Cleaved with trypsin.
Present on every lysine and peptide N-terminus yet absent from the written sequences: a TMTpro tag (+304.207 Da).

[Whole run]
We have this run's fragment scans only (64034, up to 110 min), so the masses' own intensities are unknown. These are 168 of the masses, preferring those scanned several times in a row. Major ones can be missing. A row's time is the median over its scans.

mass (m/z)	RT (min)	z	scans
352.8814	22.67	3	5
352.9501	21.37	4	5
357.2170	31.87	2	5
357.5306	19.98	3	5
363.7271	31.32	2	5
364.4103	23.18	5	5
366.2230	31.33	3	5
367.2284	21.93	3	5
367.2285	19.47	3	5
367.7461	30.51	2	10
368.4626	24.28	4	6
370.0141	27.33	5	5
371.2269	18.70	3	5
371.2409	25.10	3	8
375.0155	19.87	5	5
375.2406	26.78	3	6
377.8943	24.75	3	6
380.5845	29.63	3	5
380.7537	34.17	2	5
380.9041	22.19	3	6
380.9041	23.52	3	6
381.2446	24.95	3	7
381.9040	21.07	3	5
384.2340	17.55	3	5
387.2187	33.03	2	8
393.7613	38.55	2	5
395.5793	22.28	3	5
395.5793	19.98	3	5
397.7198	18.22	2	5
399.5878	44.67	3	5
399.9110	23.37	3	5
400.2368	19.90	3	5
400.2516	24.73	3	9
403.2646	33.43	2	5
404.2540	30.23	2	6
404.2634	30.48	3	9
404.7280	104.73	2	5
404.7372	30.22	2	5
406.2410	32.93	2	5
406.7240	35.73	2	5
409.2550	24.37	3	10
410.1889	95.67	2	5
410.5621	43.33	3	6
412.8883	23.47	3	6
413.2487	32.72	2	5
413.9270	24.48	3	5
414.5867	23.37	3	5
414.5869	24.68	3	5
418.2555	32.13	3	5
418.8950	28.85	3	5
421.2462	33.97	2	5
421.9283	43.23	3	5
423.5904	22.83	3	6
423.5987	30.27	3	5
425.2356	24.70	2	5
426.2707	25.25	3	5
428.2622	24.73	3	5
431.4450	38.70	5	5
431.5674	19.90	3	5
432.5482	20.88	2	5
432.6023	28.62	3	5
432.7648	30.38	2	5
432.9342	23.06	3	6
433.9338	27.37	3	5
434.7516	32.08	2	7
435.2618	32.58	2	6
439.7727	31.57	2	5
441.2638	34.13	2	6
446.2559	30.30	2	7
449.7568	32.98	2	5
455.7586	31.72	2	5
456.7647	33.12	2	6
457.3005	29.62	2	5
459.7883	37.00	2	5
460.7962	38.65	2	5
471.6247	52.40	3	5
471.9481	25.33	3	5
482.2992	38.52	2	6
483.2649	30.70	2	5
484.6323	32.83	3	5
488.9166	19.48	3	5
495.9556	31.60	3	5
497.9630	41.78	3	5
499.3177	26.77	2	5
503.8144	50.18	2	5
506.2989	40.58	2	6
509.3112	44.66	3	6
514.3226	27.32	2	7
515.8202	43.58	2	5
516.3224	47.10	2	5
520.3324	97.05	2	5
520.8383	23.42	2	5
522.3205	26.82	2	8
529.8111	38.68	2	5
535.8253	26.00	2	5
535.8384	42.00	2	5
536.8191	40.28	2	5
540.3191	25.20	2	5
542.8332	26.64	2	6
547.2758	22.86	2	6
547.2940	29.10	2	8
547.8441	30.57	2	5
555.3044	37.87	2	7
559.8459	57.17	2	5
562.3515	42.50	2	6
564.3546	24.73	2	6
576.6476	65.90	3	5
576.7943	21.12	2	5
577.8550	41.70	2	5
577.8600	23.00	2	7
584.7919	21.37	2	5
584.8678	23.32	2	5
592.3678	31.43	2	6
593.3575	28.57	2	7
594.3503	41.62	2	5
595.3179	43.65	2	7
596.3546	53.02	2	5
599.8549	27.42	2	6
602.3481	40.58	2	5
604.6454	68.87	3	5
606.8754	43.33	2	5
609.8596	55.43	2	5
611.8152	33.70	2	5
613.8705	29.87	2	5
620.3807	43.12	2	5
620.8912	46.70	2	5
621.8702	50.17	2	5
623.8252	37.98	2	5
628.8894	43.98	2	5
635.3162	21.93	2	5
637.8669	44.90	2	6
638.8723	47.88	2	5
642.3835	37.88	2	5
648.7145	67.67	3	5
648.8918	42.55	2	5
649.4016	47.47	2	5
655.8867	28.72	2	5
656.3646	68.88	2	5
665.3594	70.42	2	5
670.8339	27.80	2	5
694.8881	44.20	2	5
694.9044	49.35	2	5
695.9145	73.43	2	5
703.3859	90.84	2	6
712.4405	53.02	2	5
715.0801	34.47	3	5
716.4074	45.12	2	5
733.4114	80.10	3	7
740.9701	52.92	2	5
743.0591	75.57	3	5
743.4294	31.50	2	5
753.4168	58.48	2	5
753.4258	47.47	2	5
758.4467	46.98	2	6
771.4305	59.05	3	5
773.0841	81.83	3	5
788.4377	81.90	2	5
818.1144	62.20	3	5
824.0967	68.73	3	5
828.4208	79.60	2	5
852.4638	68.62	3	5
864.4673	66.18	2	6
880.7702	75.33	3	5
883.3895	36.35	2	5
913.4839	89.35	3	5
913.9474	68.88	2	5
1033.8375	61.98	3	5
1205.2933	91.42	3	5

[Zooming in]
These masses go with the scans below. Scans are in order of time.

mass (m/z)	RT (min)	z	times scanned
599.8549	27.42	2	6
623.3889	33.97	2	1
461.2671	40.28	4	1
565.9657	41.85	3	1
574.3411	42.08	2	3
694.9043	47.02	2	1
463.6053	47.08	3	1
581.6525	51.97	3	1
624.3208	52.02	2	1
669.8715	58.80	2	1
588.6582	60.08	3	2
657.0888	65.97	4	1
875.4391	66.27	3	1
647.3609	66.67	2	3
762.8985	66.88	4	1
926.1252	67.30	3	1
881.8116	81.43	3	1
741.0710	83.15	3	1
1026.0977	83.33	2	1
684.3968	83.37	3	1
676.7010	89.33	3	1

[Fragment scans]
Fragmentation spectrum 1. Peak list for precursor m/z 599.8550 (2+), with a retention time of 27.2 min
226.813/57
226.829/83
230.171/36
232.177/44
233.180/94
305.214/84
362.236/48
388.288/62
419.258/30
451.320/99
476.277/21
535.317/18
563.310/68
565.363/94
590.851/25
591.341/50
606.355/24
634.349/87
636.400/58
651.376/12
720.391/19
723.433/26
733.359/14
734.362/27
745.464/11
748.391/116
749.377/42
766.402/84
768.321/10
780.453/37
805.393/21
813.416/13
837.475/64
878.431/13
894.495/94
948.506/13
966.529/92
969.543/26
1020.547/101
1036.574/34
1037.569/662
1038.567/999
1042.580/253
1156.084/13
What each peak is: 305.214 [intact tag], 362.236 [b(1)], 419.258 [b(2)], 451.320 [y(1)], 476.277 [b(3)], 535.317 [a(4)], 563.310 [b(4)], 565.363 [y(2)], 590.851 [parent-H2O++], 591.341 [parent-NH3++], 606.355 [a(5)], 634.349 [b(5)], 636.400 [y(3)], 720.391 [a(6)], 723.433 [y(4)], 748.391 [b(6)], 780.453 [y(5)], 837.475 [y(6)]
Likeliest peptide: GGGSANK
Assignment confidence: very high

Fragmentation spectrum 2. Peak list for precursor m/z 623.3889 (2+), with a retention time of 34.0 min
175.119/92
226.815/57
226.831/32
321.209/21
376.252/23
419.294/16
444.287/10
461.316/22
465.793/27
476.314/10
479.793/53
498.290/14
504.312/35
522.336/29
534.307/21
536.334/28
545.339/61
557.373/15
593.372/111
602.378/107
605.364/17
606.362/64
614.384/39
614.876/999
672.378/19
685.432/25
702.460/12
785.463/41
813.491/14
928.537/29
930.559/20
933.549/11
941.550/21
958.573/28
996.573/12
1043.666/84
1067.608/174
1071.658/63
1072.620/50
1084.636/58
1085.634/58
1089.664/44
What each peak is: 175.119 [y(1)], 461.316 [b(1)], 479.793 [b(5)++], 536.334 [b(6)++], 557.373 [b(2)-NH3], 614.384 [parent-H2O++], 614.876 [parent-NH3++], 672.378 [y(5)], 685.432 [b(3)-NH3], 702.460 [b(3)], 785.463 [y(6)], 813.491 [b(4)-NH3], 941.550 [b(5)-NH3], 958.573 [b(5)], 1043.666 [a(6)], 1071.658 [b(6)]
Likeliest peptide: RLQQQLR
Assignment confidence: high

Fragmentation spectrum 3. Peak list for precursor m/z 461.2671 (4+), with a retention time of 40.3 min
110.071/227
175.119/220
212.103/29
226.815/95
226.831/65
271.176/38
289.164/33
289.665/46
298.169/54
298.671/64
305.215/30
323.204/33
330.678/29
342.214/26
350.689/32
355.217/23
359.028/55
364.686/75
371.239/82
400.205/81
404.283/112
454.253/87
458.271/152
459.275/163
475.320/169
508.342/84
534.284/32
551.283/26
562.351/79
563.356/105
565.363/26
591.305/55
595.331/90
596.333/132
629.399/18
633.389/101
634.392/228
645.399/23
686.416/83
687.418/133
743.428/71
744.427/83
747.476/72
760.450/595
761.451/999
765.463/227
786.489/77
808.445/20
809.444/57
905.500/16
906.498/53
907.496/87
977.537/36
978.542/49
What each peak is: 110.071 [imm. H], 305.215 [intact tag], 323.204 [y(3)++], 364.686 [b(4)++], 400.205 [b(5)++], 508.342 [y(2)], 534.284 [b(2)], 591.305 [b(3)], 645.399 [y(3)]
Likeliest peptide: NDGHAIATIHGK
Assignment confidence: moderate
Likely interfering peptide: VAPGGVHSPVR (3+), giving 175.119 [y(1)], 371.239 [y(3)], 458.271 [y(4)], 475.320 [b(2)], 595.331 [y(5)], 686.416 [b(5)], 808.445 [y(8)], 905.500 [y(9)]

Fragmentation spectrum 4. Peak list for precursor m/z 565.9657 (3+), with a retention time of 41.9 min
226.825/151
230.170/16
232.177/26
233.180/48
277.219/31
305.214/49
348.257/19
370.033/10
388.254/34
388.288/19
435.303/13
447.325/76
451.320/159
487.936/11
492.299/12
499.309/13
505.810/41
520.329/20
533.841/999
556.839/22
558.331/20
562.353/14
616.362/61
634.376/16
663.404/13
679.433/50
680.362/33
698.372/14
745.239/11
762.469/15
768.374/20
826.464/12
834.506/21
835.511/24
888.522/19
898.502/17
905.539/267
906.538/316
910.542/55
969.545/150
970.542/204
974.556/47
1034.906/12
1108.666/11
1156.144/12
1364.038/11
What each peak is: no ion series assigned
Likeliest peptide: no peptide assigned

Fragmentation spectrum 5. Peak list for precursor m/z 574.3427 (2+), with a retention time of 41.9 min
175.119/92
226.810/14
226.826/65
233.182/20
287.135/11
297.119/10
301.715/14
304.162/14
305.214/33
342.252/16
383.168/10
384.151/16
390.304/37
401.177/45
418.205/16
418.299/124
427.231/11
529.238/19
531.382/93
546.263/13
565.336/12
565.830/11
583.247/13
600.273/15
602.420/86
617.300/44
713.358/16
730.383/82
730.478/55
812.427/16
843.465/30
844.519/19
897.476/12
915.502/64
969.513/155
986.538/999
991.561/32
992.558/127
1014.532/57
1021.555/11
What each peak is: 175.119 [y(1)], 287.135 [y(2)-NH3], 304.162 [y(2)], 305.214 [intact tag], 390.304 [a(1)], 401.177 [y(3)-NH3], 418.205 [y(3)], 418.299 [b(1)], 427.231 [internal-IAQN], 529.238 [y(4)-NH3], 531.382 [b(2)], 546.263 [y(4)], 565.336 [parent-H2O++], 565.830 [parent-NH3++], 600.273 [y(5)-NH3], 602.420 [b(3)], 617.300 [y(5)], 713.358 [y(6)-NH3], 730.383 [y(6)], 730.478 [b(4)], 844.519 [b(5)]
Likeliest peptide: IIAQNER
Assignment confidence: very high

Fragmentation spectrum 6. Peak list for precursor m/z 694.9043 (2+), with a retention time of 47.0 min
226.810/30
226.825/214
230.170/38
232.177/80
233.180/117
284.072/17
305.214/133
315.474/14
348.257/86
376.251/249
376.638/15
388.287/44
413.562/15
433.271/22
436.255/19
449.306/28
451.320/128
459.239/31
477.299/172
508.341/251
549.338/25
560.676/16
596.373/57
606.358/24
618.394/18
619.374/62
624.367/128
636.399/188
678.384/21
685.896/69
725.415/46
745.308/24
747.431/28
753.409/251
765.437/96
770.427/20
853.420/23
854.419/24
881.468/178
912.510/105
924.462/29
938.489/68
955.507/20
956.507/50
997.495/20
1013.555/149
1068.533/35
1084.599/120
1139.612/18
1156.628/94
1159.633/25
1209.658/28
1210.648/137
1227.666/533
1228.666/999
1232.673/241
What each peak is: 305.214 [intact tag], 348.257 [a(1)], 376.251 [b(1)], 449.306 [a(2)], 451.320 [y(1)], 477.299 [b(2)], 508.341 [y(2)], 596.373 [a(3)], 606.358 [b(3)-H2O], 619.374 [y(3)-NH3], 624.367 [b(3)], 636.399 [y(3)], 685.896 [parent-H2O++], 725.415 [a(4)], 747.431 [y(4)-H2O], 753.409 [b(4)], 765.437 [y(4)], 881.468 [b(5)], 912.510 [y(5)], 938.489 [b(6)], 1013.555 [y(6)]
Likeliest peptide: ATFEQGK
Assignment confidence: very high

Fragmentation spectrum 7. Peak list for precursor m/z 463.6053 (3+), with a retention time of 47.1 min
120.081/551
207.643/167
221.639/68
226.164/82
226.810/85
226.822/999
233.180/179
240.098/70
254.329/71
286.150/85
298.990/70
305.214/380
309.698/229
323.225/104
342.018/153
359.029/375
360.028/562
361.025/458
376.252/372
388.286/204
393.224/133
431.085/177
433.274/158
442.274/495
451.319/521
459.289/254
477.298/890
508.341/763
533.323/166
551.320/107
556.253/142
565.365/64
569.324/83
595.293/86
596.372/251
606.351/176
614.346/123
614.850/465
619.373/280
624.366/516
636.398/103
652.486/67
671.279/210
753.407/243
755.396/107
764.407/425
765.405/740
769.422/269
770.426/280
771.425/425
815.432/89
Same neutral mass as scan 6, at another charge and at about the same time. Recurring here: that scan's b(1), b(2), b(3), b(4), y(1), y(2) and y(3).
What each peak is: 120.081 [imm. F], 226.164 [y(1)++], 305.214 [intact tag], 376.252 [b(1)], 451.319 [y(1)], 459.289 [b(2)-H2O], 477.298 [b(2)], 508.341 [y(2)], 596.372 [a(3)], 606.351 [b(3)-H2O], 619.373 [y(3)-NH3], 624.366 [b(3)], 636.398 [y(3)], 753.407 [b(4)]
Likeliest peptide: ATFEQGK
Assignment confidence: very high

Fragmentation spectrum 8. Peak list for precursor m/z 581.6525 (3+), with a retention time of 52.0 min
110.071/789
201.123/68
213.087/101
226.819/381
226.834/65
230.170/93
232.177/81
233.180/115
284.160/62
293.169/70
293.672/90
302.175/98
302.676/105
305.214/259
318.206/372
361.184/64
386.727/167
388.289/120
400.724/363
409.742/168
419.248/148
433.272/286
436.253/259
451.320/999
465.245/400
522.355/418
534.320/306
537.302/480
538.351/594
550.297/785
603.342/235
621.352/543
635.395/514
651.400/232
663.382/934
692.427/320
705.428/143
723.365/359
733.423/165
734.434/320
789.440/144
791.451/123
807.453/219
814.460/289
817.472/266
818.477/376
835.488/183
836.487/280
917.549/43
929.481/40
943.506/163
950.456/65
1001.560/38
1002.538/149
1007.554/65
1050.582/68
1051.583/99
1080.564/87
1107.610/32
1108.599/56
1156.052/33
What each peak is: 110.071 [imm. H], 305.214 [intact tag], 400.724 [b(4)++], 436.253 [b(1)], 451.320 [y(1)], 465.245 [b(5)++], 522.355 [y(2)], 550.297 [b(2)], 651.400 [y(3)], 663.382 [b(3)], 814.460 [y(4)], 929.481 [b(5)], 943.506 [y(5)], 1080.564 [y(6)]
Likeliest peptide: MNLHEYQ(+0.98)AK
Assignment confidence: moderate
Alternatives: MNIHEYQ(+0.98)AK - very low

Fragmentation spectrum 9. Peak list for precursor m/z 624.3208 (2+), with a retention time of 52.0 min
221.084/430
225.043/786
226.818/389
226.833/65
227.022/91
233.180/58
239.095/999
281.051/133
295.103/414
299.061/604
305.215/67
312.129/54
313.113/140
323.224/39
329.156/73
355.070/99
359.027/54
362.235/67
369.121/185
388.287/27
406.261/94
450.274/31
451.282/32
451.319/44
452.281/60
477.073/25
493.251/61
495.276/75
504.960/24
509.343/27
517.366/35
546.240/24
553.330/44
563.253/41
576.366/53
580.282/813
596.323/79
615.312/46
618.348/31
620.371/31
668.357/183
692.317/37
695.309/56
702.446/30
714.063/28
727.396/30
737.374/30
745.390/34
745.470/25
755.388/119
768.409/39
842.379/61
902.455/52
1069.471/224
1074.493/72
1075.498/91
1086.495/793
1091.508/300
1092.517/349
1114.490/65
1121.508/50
What each peak is: 305.215 [intact tag], 329.156 [y(3)-NH3], 406.261 [b(1)], 493.251 [y(4)], 553.330 [b(2)], 563.253 [y(5)-NH3], 580.282 [y(5)], 615.312 [parent-H2O++], 668.357 [b(3)], 695.309 [y(6)], 727.396 [a(4)], 737.374 [b(4)-H2O], 755.388 [b(4)], 842.379 [y(7)], 902.455 [b(5)]
Likeliest peptide: TFDSFNGR
Assignment confidence: very high

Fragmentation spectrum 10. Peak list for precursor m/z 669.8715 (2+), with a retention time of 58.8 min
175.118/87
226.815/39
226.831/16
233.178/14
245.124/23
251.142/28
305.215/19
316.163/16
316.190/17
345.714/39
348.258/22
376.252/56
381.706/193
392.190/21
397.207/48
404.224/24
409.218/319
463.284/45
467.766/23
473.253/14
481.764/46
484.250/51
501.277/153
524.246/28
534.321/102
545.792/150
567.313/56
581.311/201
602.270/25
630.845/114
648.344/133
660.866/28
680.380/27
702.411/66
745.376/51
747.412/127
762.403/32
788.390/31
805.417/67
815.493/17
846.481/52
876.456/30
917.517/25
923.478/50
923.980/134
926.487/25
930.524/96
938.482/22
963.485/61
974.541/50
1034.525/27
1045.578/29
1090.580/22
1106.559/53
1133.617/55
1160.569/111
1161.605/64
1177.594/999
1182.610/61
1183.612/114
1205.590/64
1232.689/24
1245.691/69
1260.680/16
What each peak is: 175.118 [y(1)], 245.124 [y(2)-NH3], 305.215 [intact tag], 348.258 [a(1)], 376.252 [b(1)], 392.190 [y(3)-NH3], 397.207 [internal-PALD], 409.218 [y(3)], 463.284 [b(2)], 524.246 [y(4)], 534.321 [b(3)], 660.866 [parent-H2O++], 702.411 [b(5)], 788.390 [y(7)-NH3], 805.417 [y(7)], 815.493 [b(6)], 876.456 [y(8)], 930.524 [b(7)], 963.485 [y(9)]
Likeliest peptide: ASAPALDFSR
Assignment confidence: very high

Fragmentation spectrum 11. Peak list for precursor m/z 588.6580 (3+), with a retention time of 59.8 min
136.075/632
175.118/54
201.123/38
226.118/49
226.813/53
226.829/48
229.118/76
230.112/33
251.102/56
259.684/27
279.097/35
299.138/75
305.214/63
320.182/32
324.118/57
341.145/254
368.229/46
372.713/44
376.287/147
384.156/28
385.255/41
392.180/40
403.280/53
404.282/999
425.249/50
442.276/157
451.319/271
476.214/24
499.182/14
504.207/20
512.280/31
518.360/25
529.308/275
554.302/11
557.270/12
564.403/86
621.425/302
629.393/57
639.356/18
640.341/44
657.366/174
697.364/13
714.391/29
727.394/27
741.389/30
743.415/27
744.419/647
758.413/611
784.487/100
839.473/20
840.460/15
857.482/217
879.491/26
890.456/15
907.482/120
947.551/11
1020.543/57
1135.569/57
What each peak is: 136.075 [imm. Y], 175.118 [y(1)], 201.123 [internal-VT], 226.118 [internal-PQ], 230.112 [internal-TQ], 251.102 [internal-DY-CO], 279.097 [internal-DY], 305.214 [intact tag], 320.182 [y(6)-H2O++], 341.145 [internal-PQD], 368.229 [y(3)-NH3], 376.287 [a(1)], 385.255 [y(3)], 404.282 [b(1)], 425.249 [y(4)-NH3], 442.276 [y(4)], 504.207 [internal-PQDY], 512.280 [y(5)-NH3], 529.308 [y(5)], 629.393 [b(3)], 639.356 [y(6)-H2O], 640.341 [y(6)-NH3], 657.366 [y(6)], 727.394 [b(4)-NH3], 741.389 [y(7)-NH3], 744.419 [b(4)], 758.413 [y(7)], 839.473 [y(8)-H2O], 840.460 [y(8)-NH3], 857.482 [y(8)], 879.491 [a(5)], 890.456 [b(5)-NH3], 907.482 [b(5)], 1020.543 [y(9)], 1135.569 [y(10)]
Likeliest peptide: VPQDYVTQSGPLR
Assignment confidence: very high

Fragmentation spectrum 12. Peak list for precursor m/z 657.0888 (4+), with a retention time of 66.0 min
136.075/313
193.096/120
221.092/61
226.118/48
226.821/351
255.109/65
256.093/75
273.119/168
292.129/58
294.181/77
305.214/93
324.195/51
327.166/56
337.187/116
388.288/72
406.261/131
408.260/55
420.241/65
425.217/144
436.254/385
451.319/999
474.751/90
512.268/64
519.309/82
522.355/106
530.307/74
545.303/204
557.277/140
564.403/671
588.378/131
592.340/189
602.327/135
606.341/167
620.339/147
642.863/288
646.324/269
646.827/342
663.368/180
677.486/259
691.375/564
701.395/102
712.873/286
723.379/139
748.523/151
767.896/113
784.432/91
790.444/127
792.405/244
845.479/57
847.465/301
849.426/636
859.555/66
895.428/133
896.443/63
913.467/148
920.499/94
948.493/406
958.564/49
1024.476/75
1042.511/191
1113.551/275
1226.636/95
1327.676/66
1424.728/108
What each peak is: 305.214 [intact tag], 327.166 [internal-PQT], 406.261 [b(1)], 451.319 [y(1)], 530.307 [y(6)++], 588.378 [y(2)], 592.340 [b(2)], 642.863 [y(8)++], 723.379 [b(3)], 792.405 [y(11)-NH3++], 845.479 [y(4)], 895.428 [b(5)], 958.564 [y(5)], 1024.476 [b(6)]
Likeliest peptide: TWMGDEANMPQTLQEHK as its M+1 isotope
Assignment confidence: high

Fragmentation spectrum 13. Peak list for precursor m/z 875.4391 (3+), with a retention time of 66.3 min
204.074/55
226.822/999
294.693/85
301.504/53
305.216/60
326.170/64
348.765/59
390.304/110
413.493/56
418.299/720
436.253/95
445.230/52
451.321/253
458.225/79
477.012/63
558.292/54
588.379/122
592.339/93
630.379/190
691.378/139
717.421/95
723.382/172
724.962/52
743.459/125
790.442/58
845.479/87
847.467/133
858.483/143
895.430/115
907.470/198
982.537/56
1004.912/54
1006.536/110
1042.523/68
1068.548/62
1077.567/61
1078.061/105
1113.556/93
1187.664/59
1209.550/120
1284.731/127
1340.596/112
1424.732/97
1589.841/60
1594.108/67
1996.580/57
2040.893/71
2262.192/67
What each peak is: 294.693 [y(2)++], 305.216 [intact tag], 451.321 [y(1)], 588.379 [y(2)], 592.339 [b(2)], 717.421 [y(3)], 723.382 [b(3)], 845.479 [y(4)], 895.430 [b(5)], 1187.664 [y(7)], 1209.550 [b(8)], 1284.731 [y(8)], 1340.596 [b(9)]
Likeliest peptide: TWMGDEANMPQTLQEHK
Assignment confidence: very high

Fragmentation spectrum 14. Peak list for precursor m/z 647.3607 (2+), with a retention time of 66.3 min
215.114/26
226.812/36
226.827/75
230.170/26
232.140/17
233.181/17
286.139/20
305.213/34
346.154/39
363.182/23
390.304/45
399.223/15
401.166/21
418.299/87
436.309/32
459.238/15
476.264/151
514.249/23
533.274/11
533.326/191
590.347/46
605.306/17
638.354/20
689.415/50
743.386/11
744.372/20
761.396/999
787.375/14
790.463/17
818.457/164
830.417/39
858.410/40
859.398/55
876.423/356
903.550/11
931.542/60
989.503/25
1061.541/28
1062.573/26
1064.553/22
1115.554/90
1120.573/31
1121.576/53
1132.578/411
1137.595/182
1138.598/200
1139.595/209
What each peak is: 215.114 [y(2)-NH3], 232.140 [y(2)], 286.139 [internal-GVE], 305.213 [intact tag], 346.154 [y(3)-NH3], 363.182 [y(3)], 390.304 [a(1)], 399.223 [internal-GVEL], 401.166 [internal-N(+0.98)GVE], 418.299 [b(1)], 459.238 [y(4)-NH3], 476.264 [y(4)], 533.326 [b(2)], 590.347 [b(3)], 605.306 [y(5)], 638.354 [parent-H2O++], 689.415 [b(4)], 743.386 [y(7)-H2O], 744.372 [y(7)-NH3], 761.396 [y(7)], 790.463 [a(5)], 818.457 [b(5)], 858.410 [y(8)-H2O], 859.398 [y(8)-NH3], 876.423 [y(8)], 903.550 [a(6)], 931.542 [b(6)], 1062.573 [b(7)]
Likeliest peptide: LN(+0.98)GVELMGR
Assignment confidence: very high

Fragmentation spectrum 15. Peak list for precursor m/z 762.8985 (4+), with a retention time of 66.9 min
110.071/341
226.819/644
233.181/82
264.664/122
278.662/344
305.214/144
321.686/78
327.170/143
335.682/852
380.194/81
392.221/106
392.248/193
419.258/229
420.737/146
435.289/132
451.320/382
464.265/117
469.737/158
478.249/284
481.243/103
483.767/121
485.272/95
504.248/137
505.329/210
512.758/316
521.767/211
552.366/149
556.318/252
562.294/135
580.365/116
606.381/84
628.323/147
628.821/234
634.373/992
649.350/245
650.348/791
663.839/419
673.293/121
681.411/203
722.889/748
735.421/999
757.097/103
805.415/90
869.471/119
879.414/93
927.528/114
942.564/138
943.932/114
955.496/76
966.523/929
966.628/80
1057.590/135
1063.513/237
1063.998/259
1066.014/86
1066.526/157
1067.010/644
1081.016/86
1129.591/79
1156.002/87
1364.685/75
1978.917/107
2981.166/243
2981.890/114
What each peak is: 110.071 [imm. H], 278.662 [b(2)++], 305.214 [intact tag], 327.170 [b(3)-NH3++], 335.682 [b(3)++], 380.194 [internal-LEH], 392.221 [b(4)++], 419.258 [b(1)], 420.737 [b(5)++], 451.320 [y(1)], 469.737 [b(6)-NH3++], 478.249 [b(6)++], 481.243 [internal-TLEH], 483.767 [y(6)++], 512.758 [b(7)-H2O++], 521.767 [b(7)++], 556.318 [b(2)], 562.294 [b(8)-H2O++], 580.365 [y(2)], 628.323 [b(9)++], 663.839 [b(10)++], 681.411 [y(3)], 805.415 [y(11)++], 869.471 [y(5)], 955.496 [b(6)], 966.523 [y(6)], 1129.591 [y(7)]
Likeliest peptide: NHNLGDSVNALTLEHYPGMTEK
Assignment confidence: very high

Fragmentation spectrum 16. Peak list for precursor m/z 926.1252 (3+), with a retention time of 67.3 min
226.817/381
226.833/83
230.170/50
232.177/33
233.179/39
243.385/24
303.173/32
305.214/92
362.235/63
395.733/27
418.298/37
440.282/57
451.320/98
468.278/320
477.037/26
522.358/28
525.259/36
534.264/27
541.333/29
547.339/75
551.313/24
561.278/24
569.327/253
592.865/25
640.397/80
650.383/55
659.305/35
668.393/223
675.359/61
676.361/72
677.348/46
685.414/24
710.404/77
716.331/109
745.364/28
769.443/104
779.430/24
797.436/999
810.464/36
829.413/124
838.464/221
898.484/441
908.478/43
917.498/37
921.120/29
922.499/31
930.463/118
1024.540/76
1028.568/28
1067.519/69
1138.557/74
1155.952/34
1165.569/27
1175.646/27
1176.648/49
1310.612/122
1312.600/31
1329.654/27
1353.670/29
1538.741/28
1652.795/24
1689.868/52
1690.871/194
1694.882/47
What each peak is: 305.214 [intact tag], 418.298 [b(1)], 525.259 [y(10)-H2O++], 534.264 [y(10)++], 547.339 [b(2)], 659.305 [y(6)], 710.404 [b(3)], 716.331 [y(7)], 810.464 [a(4)], 829.413 [y(8)], 838.464 [b(4)], 930.463 [y(9)], 1024.540 [b(5)], 1067.519 [y(10)], 1138.557 [y(11)], 1310.612 [y(13)], 1353.670 [b(8)]
Likeliest peptide: LEYQWTNNIGDAHTIGTRPDNG
Assignment confidence: very high

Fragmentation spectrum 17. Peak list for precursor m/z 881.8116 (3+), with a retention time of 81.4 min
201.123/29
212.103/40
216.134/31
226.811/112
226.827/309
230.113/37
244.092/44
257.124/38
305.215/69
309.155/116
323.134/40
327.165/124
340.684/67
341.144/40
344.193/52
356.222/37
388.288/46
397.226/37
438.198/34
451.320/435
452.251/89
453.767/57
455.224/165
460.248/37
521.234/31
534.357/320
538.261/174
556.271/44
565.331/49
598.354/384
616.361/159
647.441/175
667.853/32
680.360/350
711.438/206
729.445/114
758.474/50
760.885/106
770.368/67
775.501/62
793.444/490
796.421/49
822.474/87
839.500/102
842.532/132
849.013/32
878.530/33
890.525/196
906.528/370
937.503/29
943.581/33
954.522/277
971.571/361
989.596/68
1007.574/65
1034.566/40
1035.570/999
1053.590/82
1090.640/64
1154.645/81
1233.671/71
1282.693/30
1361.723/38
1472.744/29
What each peak is: 201.123 [internal-TV], 212.103 [internal-TQ-H2O], 230.113 [internal-TQ], 244.092 [internal-DQ], 257.124 [internal-QQ], 305.215 [intact tag], 309.155 [internal-PTQ-H2O], 327.165 [internal-PTQ], 356.222 [y(3)++], 451.320 [y(1)], 452.251 [b(1)], 455.224 [internal-PTQQ], 534.357 [y(2)-CH4SO], 556.271 [internal-PTQQT], 565.331 [b(2)], 598.354 [y(2)], 616.361 [b(3)-CH4SO], 647.441 [y(3)-CH4SO], 680.360 [b(3)], 711.438 [y(3)], 729.445 [b(4)-CH4SO], 775.501 [y(4)-CH4SO], 793.444 [b(4)], 796.421 [y(11)-NH3++], 822.474 [y(4)-NH3], 839.500 [y(4)], 842.532 [b(5)-CH4SO], 878.530 [a(5)], 890.525 [y(5)-CH4SO], 906.528 [b(5)], 937.503 [y(5)-NH3], 954.522 [y(5)], 971.571 [b(6)-CH4SO], 989.596 [y(6)-CH4SO], 1007.574 [a(6)], 1035.570 [b(6)], 1053.590 [y(6)], 1090.640 [y(7)-CH4SO], 1154.645 [y(7)], 1233.671 [b(8)], 1282.693 [y(8)], 1361.723 [b(9)]
Likeliest peptide: M(+15.99)LDILEPTQQTVDQLM(+15.99)K
Assignment confidence: very high

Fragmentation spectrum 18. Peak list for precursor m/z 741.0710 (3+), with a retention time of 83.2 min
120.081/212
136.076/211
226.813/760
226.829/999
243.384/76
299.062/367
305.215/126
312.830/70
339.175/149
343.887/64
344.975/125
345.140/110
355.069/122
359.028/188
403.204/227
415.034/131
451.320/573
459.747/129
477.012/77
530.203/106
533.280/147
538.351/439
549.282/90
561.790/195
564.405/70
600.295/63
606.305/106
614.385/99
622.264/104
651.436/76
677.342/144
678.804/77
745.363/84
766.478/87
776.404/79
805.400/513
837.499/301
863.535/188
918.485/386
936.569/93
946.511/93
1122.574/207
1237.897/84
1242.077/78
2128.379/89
What each peak is: 120.081 [imm. F], 136.076 [imm. Y], 305.215 [intact tag], 451.320 [y(1)], 538.351 [y(2)], 549.282 [b(2)], 606.305 [b(3)], 651.436 [y(3)], 677.342 [b(4)], 805.400 [b(5)], 837.499 [y(5)], 918.485 [b(6)], 936.569 [y(6)], 1122.574 [b(8)]
Likeliest peptide: EN(+0.98)GAQLFGYVGEISK
Assignment confidence: very high

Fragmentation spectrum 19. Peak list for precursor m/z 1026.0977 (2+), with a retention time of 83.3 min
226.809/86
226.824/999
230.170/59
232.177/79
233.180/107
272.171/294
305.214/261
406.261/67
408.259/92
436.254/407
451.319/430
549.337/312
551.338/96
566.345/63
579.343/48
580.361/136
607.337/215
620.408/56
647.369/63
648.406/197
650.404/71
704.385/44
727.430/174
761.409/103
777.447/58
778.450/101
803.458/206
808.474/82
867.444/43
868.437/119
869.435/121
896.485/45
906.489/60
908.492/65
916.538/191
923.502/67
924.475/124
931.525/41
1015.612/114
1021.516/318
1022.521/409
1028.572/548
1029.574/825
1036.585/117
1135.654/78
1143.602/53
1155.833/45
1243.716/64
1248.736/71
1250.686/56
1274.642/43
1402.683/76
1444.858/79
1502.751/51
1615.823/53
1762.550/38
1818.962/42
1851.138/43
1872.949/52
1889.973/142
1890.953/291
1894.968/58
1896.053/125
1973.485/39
What each peak is: 305.214 [intact tag], 406.261 [b(1)], 451.319 [y(1)], 566.345 [y(2)], 579.343 [a(3)], 607.337 [b(3)], 704.385 [b(4)], 803.458 [b(5)], 808.474 [y(4)], 916.538 [b(6)], 923.502 [y(5)], 1015.612 [b(7)], 1036.585 [y(6)], 1135.654 [y(7)], 1243.716 [b(9)], 1248.736 [y(8)], 1444.858 [y(10)]
Likeliest peptide: TSNPVIVLDEIDK
Assignment confidence: very high
Likely interfering peptide: MLVEEDPGFFEK (2+), giving 549.337 [b(2)], 580.361 [y(2)], 648.406 [b(3)], 727.430 [y(3)], 777.447 [b(4)], 906.489 [b(5)], 931.525 [y(5)], 1021.516 [b(6)], 1028.572 [y(6)], 1143.602 [y(7)]

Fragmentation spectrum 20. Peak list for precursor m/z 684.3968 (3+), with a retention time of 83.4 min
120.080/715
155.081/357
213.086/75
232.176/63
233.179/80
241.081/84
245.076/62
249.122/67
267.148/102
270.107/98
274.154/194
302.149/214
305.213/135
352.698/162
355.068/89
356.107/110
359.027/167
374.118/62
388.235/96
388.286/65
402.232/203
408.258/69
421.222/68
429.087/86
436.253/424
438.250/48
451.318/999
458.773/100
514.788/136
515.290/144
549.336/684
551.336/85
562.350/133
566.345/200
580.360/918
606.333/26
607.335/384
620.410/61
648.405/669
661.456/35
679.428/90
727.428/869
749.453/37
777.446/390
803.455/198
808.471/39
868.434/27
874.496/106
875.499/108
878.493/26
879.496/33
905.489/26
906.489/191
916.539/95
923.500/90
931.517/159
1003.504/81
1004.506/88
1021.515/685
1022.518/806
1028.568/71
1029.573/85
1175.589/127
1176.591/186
The same neutral mass as scan 19, in a different charge state and at about the same time. Recurring here: scan 19's b(3), b(5), b(6), y(1), y(2), y(4) and y(5).
What each peak is: 305.213 [intact tag], 451.318 [y(1)], 566.345 [y(2)], 607.335 [b(3)], 679.428 [y(3)], 803.455 [b(5)], 808.471 [y(4)], 905.489 [y(5)-H2O], 916.539 [b(6)], 923.500 [y(5)]
Likeliest peptide: TSNPVIVLDEIDK
Assignment confidence: high
Likely interfering peptide: MLVEEDPGFFEK (3+), giving 549.336 [b(2)], 580.360 [y(2)], 648.405 [b(3)], 727.428 [y(3)], 777.446 [b(4)], 874.496 [y(4)], 906.489 [b(5)], 931.517 [y(5)], 1021.515 [b(6)], 1028.568 [y(6)], 1175.589 [b(8)]

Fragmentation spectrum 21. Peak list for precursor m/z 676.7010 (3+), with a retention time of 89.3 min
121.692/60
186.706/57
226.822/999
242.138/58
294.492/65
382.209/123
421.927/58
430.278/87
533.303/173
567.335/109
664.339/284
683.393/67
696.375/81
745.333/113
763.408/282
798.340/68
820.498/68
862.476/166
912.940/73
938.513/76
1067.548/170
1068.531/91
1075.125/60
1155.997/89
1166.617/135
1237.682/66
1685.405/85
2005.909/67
What each peak is: 430.278 [y(4)], 533.303 [b(4)], 567.335 [y(5)], 664.339 [b(5)], 696.375 [y(6)], 763.408 [b(6)], 862.476 [b(7)], 938.513 [y(8)], 1067.548 [y(9)], 1166.617 [y(10)]
Likeliest peptide: GGGGMVVVEELEHALAR
Assignment confidence: very high

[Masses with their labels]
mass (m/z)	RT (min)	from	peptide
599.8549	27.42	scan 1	GGGSANK
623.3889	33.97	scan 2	RLQQQLR
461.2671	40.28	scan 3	NDGHAIATIHGK (uncertain)
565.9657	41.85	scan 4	unknown
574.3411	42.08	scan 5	IIAQNER
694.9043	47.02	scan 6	ATFEQGK
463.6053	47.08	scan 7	ATFEQGK
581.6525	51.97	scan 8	MNLHEYQ(+0.98)AK (I or L uncertain)
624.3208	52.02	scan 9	TFDSFNGR
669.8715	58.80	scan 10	ASAPALDFSR
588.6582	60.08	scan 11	VPQDYVTQSGPLR
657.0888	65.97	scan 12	TWMGDEANMPQTLQEHK as its M+1 isotope
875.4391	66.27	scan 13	TWMGDEANMPQTLQEHK
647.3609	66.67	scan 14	LN(+0.98)GVELMGR
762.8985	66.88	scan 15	NHNLGDSVNALTLEHYPGMTEK
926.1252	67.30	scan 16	LEYQWTNNIGDAHTIGTRPDNG
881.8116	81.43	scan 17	M(+15.99)LDILEPTQQTVDQLM(+15.99)K
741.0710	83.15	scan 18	EN(+0.98)GAQLFGYVGEISK
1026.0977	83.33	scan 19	TSNPVIVLDEIDK
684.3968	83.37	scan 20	TSNPVIVLDEIDK
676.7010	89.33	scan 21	GGGGMVVVEELEHALAR